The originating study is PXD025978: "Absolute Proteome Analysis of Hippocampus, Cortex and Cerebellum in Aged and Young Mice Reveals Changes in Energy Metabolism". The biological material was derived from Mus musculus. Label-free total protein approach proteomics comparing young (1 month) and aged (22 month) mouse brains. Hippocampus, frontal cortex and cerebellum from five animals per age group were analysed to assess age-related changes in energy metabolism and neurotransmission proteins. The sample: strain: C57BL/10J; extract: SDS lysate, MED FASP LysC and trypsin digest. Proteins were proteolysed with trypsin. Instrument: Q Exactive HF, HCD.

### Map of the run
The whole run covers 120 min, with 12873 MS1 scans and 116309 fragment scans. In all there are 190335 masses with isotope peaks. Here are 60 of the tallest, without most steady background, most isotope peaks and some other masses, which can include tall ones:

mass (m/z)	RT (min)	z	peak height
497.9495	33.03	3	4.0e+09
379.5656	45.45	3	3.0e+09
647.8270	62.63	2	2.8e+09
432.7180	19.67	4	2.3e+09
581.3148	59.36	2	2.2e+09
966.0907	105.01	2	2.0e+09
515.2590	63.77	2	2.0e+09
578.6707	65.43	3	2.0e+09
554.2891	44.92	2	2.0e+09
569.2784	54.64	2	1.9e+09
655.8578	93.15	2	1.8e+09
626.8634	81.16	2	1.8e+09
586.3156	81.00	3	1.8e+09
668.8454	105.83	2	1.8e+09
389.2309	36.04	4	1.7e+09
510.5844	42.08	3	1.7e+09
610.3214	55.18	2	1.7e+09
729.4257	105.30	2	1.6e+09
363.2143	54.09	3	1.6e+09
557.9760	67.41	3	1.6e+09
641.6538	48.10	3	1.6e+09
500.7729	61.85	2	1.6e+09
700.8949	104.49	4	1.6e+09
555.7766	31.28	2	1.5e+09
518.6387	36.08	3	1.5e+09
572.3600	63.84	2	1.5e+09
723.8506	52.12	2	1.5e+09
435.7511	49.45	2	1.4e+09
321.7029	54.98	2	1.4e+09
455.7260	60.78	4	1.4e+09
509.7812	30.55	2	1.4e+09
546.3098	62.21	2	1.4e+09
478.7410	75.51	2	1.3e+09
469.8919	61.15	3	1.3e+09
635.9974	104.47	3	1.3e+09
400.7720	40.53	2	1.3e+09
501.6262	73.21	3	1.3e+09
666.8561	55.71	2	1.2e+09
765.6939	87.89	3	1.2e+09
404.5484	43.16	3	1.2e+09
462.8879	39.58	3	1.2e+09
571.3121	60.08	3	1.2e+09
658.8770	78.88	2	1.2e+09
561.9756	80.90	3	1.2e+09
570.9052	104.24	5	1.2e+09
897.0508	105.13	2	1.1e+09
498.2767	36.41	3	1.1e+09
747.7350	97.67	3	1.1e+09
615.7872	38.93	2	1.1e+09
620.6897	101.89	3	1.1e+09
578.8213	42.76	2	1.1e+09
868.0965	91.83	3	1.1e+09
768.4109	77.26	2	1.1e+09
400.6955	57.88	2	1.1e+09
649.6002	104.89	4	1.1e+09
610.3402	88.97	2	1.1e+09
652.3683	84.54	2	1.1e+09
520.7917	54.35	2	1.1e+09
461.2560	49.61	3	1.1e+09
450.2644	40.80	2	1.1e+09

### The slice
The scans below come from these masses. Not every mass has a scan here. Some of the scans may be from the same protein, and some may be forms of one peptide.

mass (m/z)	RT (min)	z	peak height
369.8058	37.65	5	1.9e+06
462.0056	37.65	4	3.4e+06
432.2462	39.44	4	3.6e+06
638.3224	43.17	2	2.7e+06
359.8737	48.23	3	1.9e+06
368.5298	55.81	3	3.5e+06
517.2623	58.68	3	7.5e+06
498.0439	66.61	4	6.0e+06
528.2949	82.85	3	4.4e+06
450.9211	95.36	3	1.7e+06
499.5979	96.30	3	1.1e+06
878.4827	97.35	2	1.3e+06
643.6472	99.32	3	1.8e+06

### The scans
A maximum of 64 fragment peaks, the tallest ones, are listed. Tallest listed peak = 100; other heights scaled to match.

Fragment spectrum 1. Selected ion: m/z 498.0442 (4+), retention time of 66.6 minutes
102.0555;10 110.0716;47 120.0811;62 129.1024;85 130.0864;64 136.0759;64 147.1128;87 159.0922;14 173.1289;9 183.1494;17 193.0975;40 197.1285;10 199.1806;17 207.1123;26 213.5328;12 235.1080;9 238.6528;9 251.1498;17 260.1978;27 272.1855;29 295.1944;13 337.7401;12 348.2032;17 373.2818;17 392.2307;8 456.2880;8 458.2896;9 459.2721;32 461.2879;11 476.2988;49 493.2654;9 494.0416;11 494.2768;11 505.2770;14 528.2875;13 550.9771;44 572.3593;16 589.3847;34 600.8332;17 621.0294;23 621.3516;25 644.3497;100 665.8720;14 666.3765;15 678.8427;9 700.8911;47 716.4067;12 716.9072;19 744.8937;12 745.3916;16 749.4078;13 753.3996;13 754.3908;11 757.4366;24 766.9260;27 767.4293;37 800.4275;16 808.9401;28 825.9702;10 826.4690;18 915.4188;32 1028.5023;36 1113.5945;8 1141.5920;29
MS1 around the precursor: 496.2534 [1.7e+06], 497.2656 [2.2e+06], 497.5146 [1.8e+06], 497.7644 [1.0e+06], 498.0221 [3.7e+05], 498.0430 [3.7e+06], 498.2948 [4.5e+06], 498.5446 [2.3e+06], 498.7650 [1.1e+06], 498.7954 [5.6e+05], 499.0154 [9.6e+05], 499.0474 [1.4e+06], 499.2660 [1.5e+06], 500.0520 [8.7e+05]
Ions assigned:
147.1128 → y1 +K
260.1978 → y2 +L
373.2818 → y3 +L
456.2880 → y8++
600.8332 → y11++ +SSD
644.3497 → y12++ +S
700.8911 → y13++ +I
757.4366 → y14++ +L
825.9702 → y15++ +H
550.9771 → y15+++
621.0294 → y17+++ +PI
476.2988 → b4
238.6528 → b4++
589.3847 → b5 +L
295.1944 → b5++
666.3765 → b12++
808.9401 → b15++ +GLD
129.1024 → y1-H2O
130.0864 → y1-NH3
458.2896 → b4-H2O
459.2721 → b4-NH3
572.3593 → b5-NH3
800.4275 → b15-NH3++
251.1498 → internal IH
348.2032 → internal PIH
461.2879 → internal PIHL
110.0716 → imm(H)
826.4690 → y15++ isotope
Proposed peptide: KPIHLISSSDRPGLDLLK (firm, 99%)
From: Intermembrane lipid transfer protein VPS13C (Vps13c, Q8BX70)

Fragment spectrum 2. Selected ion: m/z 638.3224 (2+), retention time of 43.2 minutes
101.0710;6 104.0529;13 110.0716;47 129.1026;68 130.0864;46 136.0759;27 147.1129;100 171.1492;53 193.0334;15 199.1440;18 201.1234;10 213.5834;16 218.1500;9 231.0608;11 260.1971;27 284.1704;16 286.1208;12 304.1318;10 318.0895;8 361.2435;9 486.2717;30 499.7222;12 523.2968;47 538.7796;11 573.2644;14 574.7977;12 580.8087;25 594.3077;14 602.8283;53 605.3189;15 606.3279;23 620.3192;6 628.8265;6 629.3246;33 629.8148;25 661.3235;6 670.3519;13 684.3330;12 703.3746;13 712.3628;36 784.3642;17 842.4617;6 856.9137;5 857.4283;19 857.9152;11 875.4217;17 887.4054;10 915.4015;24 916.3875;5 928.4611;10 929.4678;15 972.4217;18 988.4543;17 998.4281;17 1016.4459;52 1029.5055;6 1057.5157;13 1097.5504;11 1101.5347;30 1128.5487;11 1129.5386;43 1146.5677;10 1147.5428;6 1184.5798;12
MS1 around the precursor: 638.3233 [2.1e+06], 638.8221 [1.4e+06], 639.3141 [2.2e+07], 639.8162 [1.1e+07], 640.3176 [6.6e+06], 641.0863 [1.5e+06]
Ions assigned:
147.1129 → y1 +K
260.1971 → y2 +L
361.2435 → y3 +T
606.3279 → y5 +NM
703.3746 → y6 +P
523.2968 → y9++ +SVR
580.8087 → y10++ +D
231.0608 → b2 +DD
318.0895 → b3 +S
573.2644 → b5 +VR
784.3642 → b7 +PN
915.4015 → b8 +M
1016.4459 → b9 +T
1129.5386 → b10 +L
129.1026 → y1-H2O
130.0864 → y1-NH3
842.4617 → y7-NH3
998.4281 → b9-H2O
499.7222 → b9-H2O++
887.4054 → a8
988.4543 → a9
1101.5347 → a10
629.3246 → prec-H2O++
629.8148 → prec-NH3++
104.0529 → imm(M)
Proposed peptide: DDSVRPNMTLK (firm, 99%)
From: Intermembrane lipid transfer protein VPS13C (Vps13c, Q8BX70)

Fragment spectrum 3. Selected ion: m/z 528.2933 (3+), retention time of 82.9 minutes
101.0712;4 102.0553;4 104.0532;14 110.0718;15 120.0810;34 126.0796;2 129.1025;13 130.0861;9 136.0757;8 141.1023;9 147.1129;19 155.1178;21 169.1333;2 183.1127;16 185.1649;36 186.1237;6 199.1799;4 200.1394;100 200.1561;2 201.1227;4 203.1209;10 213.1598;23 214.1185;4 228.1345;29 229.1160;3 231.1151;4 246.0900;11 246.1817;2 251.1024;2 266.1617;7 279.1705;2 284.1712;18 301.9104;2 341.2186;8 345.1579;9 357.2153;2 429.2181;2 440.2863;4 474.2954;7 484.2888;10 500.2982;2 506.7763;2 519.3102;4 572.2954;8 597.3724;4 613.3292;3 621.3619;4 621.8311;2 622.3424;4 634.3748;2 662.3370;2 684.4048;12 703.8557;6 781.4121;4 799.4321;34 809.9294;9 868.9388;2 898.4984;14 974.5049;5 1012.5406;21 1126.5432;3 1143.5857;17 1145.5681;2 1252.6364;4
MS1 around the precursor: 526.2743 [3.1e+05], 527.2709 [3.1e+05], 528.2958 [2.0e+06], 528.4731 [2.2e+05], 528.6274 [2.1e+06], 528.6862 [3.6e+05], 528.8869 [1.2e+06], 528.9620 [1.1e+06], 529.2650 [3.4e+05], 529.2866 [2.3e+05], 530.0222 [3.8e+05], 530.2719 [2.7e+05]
Ions assigned:
147.1129 → y1 +K
284.1712 → y2 +H
484.2888 → y4 +SI
597.3724 → y5 +L
684.4048 → y6 +S
799.4321 → y7 +D
898.4984 → y8 +V
1012.5406 → y9 +N
506.7763 → y9++
1143.5857 → y10 +M
572.2954 → y10++
621.8311 → y11++ +V
228.1345 → b2 +NI
341.2186 → b3 +I
440.2863 → b4 +V
129.1025 → y1-H2O
130.0861 → y1-NH3
266.1617 → y2-H2O
200.1394 → a2
183.1127 → internal SL-H2O
185.1649 → internal IV-CO
186.1237 → internal NV-CO
201.1227 → internal SL
203.1209 → internal VM-CO
213.1598 → internal IV
214.1185 → internal NV
231.1151 → internal VM
246.0900 → internal MN
345.1579 → internal VMN
104.0532 → imm(M)
110.0718 → imm(H)
Proposed peptide: NIIVMNVDSLSIHK (firm, 99%)
From: Intermembrane lipid transfer protein VPS13C (Vps13c, Q8BX70)

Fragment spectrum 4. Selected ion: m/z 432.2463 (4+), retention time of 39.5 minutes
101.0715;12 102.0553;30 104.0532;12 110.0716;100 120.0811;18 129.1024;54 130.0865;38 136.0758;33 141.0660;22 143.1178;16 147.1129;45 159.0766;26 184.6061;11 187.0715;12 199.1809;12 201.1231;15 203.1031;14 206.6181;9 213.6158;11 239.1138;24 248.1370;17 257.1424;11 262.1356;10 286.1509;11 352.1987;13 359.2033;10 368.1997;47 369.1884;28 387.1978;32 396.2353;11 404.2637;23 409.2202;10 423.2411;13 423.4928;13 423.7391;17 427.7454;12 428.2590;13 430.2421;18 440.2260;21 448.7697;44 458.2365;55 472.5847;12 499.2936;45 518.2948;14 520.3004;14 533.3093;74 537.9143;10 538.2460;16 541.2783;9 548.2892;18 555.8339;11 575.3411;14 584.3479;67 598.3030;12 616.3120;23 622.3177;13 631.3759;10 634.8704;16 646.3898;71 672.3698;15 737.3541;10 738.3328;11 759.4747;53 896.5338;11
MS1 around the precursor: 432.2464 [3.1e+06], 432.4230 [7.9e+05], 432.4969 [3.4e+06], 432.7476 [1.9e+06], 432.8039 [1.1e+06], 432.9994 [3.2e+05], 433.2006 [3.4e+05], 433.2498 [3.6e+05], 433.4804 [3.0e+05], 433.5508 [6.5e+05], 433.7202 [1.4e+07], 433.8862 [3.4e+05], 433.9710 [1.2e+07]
Ions assigned:
147.1129 → y1 +K
404.2637 → y3 +TR
533.3093 → y4 +E
646.3898 → y5 +I
759.4747 → y6 +I
896.5338 → y7 +H
448.7697 → y7++
499.2936 → y8++ +T
555.8339 → y9++ +L
584.3479 → y10++ +G
634.8704 → y11++ +T
286.1509 → b2 +ER
387.1978 → b3 +T
458.2365 → b4 +A
616.3120 → b6 +TG
129.1024 → y1-H2O
130.0865 → y1-NH3
575.3411 → y10-H2O++
369.1884 → b3-H2O
440.2260 → b4-H2O
541.2783 → b5-H2O
102.0553 → a1
359.2033 → a3
430.2421 → a4
427.7454 → prec-H2O++++
141.0660 → internal TG-H2O
159.0766 → internal TG
239.1138 → internal TH
352.1987 → internal LTH
409.2202 → internal GLTH
110.0716 → imm(H)
Proposed peptide: ERTATGLTHIIETRK (firm, 99%)
From: Intermembrane lipid transfer protein VPS13C (Vps13c, Q8BX70)

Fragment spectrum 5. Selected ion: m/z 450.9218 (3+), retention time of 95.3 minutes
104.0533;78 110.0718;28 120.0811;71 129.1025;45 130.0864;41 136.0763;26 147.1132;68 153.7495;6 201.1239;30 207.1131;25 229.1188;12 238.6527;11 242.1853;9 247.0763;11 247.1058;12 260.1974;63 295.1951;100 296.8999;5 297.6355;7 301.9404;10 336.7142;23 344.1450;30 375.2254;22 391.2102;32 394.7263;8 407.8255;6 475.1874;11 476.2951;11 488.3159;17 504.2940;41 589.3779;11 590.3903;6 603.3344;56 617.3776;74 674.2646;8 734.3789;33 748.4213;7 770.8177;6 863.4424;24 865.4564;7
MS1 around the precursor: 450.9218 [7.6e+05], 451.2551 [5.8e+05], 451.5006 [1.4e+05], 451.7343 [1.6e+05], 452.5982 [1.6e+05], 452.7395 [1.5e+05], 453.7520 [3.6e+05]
Ions assigned:
147.1132 → y1 +K
260.1974 → y2 +L
375.2254 → y3 +D
488.3159 → y4 +I
603.3344 → y5 +D
734.3789 → y6 +M
391.2102 → b3 +SFR
504.2940 → b4 +L
617.3776 → b5 +L
748.4213 → b6 +M
863.4424 → b7 +D
129.1025 → y1-H2O
130.0864 → y1-NH3
242.1853 → y2-H2O
207.1131 → a2
201.1239 → internal DI-CO
229.1188 → internal DI
247.0763 → internal MD
344.1450 → internal DID
475.1874 → internal MDID
104.0533 → imm(M)
120.0811 → imm(F)
Proposed peptide: SFRLLMDIDLK (firm, 99%)
From: Intermembrane lipid transfer protein VPS13C (Vps13c, Q8BX70)

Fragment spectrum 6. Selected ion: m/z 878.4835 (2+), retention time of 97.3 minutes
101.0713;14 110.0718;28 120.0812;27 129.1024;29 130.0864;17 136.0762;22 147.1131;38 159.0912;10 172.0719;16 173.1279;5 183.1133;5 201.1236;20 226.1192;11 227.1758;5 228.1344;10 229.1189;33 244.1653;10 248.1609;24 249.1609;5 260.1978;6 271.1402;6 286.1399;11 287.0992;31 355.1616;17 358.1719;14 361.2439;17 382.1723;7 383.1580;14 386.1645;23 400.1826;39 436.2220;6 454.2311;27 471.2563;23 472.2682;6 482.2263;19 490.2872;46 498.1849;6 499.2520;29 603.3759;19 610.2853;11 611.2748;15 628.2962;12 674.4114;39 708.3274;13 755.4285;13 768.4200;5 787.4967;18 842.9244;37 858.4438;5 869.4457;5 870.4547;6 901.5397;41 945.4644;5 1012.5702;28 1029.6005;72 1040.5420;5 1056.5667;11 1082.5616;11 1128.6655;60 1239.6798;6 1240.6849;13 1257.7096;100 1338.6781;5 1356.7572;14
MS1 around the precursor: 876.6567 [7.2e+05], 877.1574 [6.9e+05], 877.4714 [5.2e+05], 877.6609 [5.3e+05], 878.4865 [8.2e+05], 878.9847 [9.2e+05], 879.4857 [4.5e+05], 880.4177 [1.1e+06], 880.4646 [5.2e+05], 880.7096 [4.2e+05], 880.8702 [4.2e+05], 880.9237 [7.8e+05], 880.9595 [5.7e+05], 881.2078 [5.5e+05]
Ions assigned:
147.1131 → y1 +K
248.1609 → y2 +T
361.2439 → y3 +L
490.2872 → y4 +E
603.3759 → y5 +I
674.4114 → y6 +A
787.4967 → y7 +I
901.5397 → y8 +N
1029.6005 → y9 +Q
1128.6655 → y10 +V
1257.7096 → y11 +E
229.1189 → b2 +LD
286.1399 → b3 +G
400.1826 → b4 +N
499.2520 → b5 +V
628.2962 → b6 +E
1082.5616 → b10
129.1024 → y1-H2O
130.0864 → y1-NH3
1012.5702 → y9-NH3
1240.6849 → y11-NH3
755.4285 → y14-H2O++
382.1723 → b4-H2O
383.1580 → b4-NH3
482.2263 → b5-NH3
610.2853 → b6-H2O
611.2748 → b6-NH3
201.1236 → a2
471.2563 → a5
172.0719 → internal GN
228.1344 → internal VQ
271.1402 → internal GNV
287.0992 → internal DGN
101.0713 → imm(Q)
Proposed peptide: LDGNVEVQNIAIELTK (firm, 99%)
From: Intermembrane lipid transfer protein VPS13C (Vps13c, Q8BX70)

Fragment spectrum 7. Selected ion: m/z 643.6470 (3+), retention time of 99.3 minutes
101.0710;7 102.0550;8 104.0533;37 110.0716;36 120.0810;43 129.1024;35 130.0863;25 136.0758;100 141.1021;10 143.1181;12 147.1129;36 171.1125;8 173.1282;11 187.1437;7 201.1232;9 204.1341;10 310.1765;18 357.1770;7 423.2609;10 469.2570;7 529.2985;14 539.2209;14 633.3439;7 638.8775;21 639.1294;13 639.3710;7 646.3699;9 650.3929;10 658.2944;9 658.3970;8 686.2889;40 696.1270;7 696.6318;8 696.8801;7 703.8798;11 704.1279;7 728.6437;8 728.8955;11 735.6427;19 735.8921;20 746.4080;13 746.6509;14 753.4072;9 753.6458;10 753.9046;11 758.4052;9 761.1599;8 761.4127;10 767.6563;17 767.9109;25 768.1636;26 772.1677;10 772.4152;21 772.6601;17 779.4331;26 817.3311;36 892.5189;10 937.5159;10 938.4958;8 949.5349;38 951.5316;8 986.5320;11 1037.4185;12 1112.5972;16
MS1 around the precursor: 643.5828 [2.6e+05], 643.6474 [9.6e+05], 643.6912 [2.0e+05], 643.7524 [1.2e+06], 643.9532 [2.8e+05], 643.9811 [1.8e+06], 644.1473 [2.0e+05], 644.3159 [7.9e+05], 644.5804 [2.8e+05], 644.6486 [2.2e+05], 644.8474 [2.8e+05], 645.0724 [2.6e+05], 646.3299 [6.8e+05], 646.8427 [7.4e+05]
Ions assigned:
147.1129 → y1 +K
310.1765 → y2 +Y
423.2609 → y3 +L
650.3929 → y5 +NL
779.4331 → y6 +E
892.5189 → y7 +L
949.5349 → y8 +G
1112.5972 → y9 +Y
539.2209 → b6
686.2889 → b7 +F
817.3311 → b8 +M
1037.4185 → b10 +YG
129.1024 → y1-H2O
130.0863 → y1-NH3
761.4127 → y6-H2O
101.0710 → a2
658.2944 → a7
143.1181 → internal GL-CO
171.1125 → internal GL
357.1770 → internal LEN
102.0550 → imm(E)
104.0533 → imm(M)
110.0716 → imm(H)
120.0810 → imm(F)
136.0758 → imm(Y)
Proposed peptide: GAHSGEFMYGLENLLYK (firm, 99%)
From: Intermembrane lipid transfer protein VPS13C (Vps13c, Q8BX70)

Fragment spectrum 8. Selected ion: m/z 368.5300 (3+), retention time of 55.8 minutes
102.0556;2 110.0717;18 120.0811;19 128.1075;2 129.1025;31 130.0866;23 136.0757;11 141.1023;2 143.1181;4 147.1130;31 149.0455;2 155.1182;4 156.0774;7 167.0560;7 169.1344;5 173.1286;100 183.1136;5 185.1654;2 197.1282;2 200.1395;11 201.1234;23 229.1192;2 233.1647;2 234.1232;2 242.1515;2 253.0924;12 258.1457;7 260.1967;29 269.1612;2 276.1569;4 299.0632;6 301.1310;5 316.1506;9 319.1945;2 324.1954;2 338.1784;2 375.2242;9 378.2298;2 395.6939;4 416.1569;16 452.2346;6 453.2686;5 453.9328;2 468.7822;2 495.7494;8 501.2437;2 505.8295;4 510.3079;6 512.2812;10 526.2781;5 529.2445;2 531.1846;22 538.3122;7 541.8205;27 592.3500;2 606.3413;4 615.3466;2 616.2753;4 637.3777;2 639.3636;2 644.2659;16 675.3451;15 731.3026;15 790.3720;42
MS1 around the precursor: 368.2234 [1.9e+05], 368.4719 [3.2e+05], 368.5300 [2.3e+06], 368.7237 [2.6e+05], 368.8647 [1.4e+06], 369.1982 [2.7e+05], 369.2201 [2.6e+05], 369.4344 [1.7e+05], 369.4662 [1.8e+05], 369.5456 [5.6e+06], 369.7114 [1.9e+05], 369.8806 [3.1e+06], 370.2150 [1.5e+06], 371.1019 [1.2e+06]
Ions assigned:
147.1130 → y1 +K
260.1967 → y2 +I
375.2242 → y3 +D
512.2812 → y4 +H
675.3451 → y5 +Y
338.1784 → y5++
790.3720 → y6 +D
395.6939 → y6++
452.2346 → y7++ +L
495.7494 → y8++ +S
201.1234 → b2 +IS
129.1025 → y1-H2O
130.0866 → y1-NH3
183.1136 → b2-H2O
173.1286 → a2
229.1192 → internal LD
253.0924 → internal HD
301.1310 → internal YH
316.1506 → internal SLD
416.1569 → internal DYH
529.2445 → internal LDYH
531.1846 → internal DYHD
110.0717 → imm(H)
136.0757 → imm(Y)
Proposed peptide: ISLDYHDIK (firm, 99%)
From: Intermembrane lipid transfer protein VPS13C (Vps13c, Q8BX70)

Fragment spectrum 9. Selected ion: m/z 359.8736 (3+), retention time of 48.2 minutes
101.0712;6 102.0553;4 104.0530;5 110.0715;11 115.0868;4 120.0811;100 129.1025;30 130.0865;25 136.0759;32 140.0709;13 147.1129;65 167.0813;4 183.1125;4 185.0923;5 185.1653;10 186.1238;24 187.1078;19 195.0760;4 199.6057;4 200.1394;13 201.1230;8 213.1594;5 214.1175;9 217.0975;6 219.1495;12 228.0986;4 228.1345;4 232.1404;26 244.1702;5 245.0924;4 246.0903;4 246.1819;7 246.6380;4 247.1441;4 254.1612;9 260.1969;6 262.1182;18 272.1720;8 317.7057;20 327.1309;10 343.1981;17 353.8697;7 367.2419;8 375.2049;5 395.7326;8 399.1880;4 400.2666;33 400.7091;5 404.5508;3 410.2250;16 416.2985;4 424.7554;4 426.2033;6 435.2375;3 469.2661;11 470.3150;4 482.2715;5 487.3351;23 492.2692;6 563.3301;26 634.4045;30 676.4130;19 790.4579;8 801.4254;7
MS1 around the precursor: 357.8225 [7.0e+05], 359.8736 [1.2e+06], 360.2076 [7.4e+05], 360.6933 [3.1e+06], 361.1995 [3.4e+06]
Ions assigned:
147.1129 → y1 +K
260.1969 → y2 +L
416.2985 → y3 +R
487.3351 → y4 +A
244.1702 → y4++
634.4045 → y5 +F
317.7057 → y5++
367.2419 → y6++ +V
424.7554 → y7++ +D
129.1025 → y1-H2O
130.0865 → y1-NH3
200.1394 → y3-NH3++
327.1309 → b3-H2O
426.2033 → b4-H2O
400.7091 → b7-H2O++
101.0712 → a1
353.8697 → prec-H2O+++
219.1495 → internal VF-CO
247.1441 → internal VF
120.0811 → imm(F)
Proposed peptide: QTDVFARLK (firm, 99%)
From: Intermembrane lipid transfer protein VPS13C (Vps13c, Q8BX70)

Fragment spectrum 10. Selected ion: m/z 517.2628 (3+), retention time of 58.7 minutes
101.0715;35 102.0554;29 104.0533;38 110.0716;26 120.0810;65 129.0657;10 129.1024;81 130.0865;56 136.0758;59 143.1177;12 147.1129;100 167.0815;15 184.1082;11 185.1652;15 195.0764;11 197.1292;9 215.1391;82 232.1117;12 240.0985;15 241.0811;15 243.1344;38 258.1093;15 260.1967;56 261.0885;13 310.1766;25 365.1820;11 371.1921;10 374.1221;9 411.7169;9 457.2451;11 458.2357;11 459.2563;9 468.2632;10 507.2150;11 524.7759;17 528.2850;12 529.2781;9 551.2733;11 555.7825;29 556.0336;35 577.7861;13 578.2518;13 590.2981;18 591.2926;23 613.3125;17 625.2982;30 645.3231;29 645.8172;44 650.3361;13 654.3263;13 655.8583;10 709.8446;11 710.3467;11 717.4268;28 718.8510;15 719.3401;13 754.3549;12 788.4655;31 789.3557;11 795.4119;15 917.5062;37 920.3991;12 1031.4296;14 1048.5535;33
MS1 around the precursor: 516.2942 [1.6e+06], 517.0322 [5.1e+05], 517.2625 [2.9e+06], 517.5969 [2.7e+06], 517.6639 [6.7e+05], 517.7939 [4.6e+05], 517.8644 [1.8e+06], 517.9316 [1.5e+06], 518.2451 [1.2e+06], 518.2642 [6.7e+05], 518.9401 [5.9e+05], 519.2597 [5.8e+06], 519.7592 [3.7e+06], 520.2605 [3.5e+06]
Ions assigned:
147.1129 → y1 +K
260.1967 → y2 +L
717.4268 → y6
788.4655 → y7 +A
917.5062 → y8 +E
459.2563 → y8++
1048.5535 → y9 +M
524.7759 → y9++
590.2981 → y10++ +M
654.3263 → y11++ +Q
718.8510 → y12++ +E
243.1344 → b2 +LE
371.1921 → b3 +Q
129.1024 → y1-H2O
130.0865 → y1-NH3
645.3231 → y11-H2O++
645.8172 → y11-NH3++
709.8446 → y12-H2O++
215.1391 → a2
240.0985 → internal EQ-H2O
258.1093 → internal EQ
261.0885 → internal ME
458.2357 → internal SVRD
101.0715 → imm(Q)
102.0554 → imm(E)
104.0533 → imm(M)
710.3467 → y12-H2O++ isotope
Proposed peptide: LEQMMEASVRDLK (firm, 99%)
From: Intermembrane lipid transfer protein VPS13C (Vps13c, Q8BX70)

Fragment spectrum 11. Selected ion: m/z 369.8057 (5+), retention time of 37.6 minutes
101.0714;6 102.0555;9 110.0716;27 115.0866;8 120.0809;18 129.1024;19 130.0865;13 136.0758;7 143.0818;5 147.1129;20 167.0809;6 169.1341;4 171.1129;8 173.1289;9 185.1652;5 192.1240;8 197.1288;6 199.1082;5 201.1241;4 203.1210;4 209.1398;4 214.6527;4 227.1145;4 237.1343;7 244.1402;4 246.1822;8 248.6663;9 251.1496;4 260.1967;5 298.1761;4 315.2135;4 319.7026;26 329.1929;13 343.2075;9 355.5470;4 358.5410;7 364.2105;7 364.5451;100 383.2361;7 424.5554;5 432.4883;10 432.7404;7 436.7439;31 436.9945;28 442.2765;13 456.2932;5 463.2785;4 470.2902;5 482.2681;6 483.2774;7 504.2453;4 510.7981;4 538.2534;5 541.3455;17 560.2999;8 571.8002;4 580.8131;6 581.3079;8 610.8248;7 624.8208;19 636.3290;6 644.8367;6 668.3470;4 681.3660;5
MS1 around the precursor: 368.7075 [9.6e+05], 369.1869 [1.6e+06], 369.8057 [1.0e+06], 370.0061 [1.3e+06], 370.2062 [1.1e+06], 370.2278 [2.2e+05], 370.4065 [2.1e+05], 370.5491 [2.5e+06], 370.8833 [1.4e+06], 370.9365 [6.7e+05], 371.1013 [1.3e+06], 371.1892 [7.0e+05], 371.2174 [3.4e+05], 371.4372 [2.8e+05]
Ions assigned:
147.1129 → y1 +K
246.1822 → y2 +V
192.1240 → y3++ +H
248.6663 → y4++ +I
580.8131 → y9++
644.8367 → y10++ +Q
343.2075 → b6++
610.8248 → b10++
129.1024 → y1-H2O
130.0865 → y1-NH3
571.8002 → y9-H2O++
636.3290 → y10-NH3++
456.2932 → internal SRVL
101.0714 → imm(Q)
102.0555 → imm(E)
110.0716 → imm(H)
136.0758 → imm(Y)
Proposed peptide: TSRVLQYRSEEIHVK (firm, 99%)
From: Intermembrane lipid transfer protein VPS13C (Vps13c, Q8BX70)

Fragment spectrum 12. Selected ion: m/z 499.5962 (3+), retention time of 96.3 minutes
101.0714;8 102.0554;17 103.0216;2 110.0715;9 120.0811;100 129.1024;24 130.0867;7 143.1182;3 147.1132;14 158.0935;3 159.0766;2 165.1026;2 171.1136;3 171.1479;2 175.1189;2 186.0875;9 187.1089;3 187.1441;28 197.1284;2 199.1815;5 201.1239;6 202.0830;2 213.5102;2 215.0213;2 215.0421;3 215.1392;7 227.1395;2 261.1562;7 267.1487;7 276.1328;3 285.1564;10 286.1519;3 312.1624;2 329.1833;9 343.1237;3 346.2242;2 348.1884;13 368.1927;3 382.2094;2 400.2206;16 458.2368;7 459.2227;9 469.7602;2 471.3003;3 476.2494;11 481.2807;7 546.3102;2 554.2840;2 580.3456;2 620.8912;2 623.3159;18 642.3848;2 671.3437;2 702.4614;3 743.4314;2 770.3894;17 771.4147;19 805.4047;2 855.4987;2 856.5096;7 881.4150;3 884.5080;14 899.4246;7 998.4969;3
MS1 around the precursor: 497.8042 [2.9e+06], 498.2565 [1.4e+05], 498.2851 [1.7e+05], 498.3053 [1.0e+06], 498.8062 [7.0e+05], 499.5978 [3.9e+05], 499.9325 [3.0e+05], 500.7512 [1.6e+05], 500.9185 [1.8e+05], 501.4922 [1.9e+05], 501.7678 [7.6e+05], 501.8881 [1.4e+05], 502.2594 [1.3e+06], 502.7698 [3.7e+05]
Ions assigned:
147.1132 → y1 +K
261.1562 → y2 +N
348.1884 → y3 +S
476.2494 → y4 +Q
623.3159 → y5 +F
312.1624 → y5++
770.3894 → y6 +F
899.4246 → y7 +E
998.4969 → y8 +V
215.1392 → b2 +TI
329.1833 → b3 +N
400.2206 → b4 +A
129.1024 → y1-H2O
130.0867 → y1-NH3
458.2368 → y4-H2O
459.2227 → y4-NH3
881.4150 → y7-H2O
197.1284 → b2-H2O
382.2094 → b4-H2O
481.2807 → b5-H2O
580.3456 → b6-H2O
187.1441 → a2
143.1182 → internal AV-CO
158.0935 → internal NA-CO
171.1136 → internal AV
186.0875 → internal NA
202.0830 → internal SN
276.1328 → internal FQ
285.1564 → internal NAV
101.0714 → imm(Q)
102.0554 → imm(E)
120.0811 → imm(F)
Proposed peptide: TINAVVEFFQSNK (firm, 99%)
From: Intermembrane lipid transfer protein VPS13C (Vps13c, Q8BX70)

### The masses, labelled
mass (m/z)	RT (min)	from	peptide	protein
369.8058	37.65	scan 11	TSRVLQYRSEEIHVK	Vps13c
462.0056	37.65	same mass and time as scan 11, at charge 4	TSRVLQYRSEEIHVK	Vps13c
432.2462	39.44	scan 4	ERTATGLTHIIETRK	Vps13c
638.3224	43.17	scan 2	DDSVRPNMTLK	Vps13c
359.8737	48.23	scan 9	QTDVFARLK	Vps13c
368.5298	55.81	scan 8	ISLDYHDIK	Vps13c
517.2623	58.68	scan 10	LEQMMEASVRDLK	Vps13c
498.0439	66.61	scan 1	KPIHLISSSDRPGLDLLK	Vps13c
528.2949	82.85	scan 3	NIIVMNVDSLSIHK	Vps13c
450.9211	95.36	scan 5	SFRLLMDIDLK	Vps13c
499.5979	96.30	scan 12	TINAVVEFFQSNK	Vps13c
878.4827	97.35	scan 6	LDGNVEVQNIAIELTK	Vps13c
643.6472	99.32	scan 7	GAHSGEFMYGLENLLYK	Vps13c

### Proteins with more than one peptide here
- Scans 1, 2, 3, 4, 5, 6, 7, 8, 9, 10, 11 and 12: 12 peptides of Intermembrane lipid transfer protein VPS13C (Vps13c, Q8BX70). These scans cover residues 129-145, 320-335, 639-651, 671-685, 961-969, 974-991, 1634-1656, 1748-1758, 2091-2101, 2138-2150 and 2773-2787 of its 3748 residues.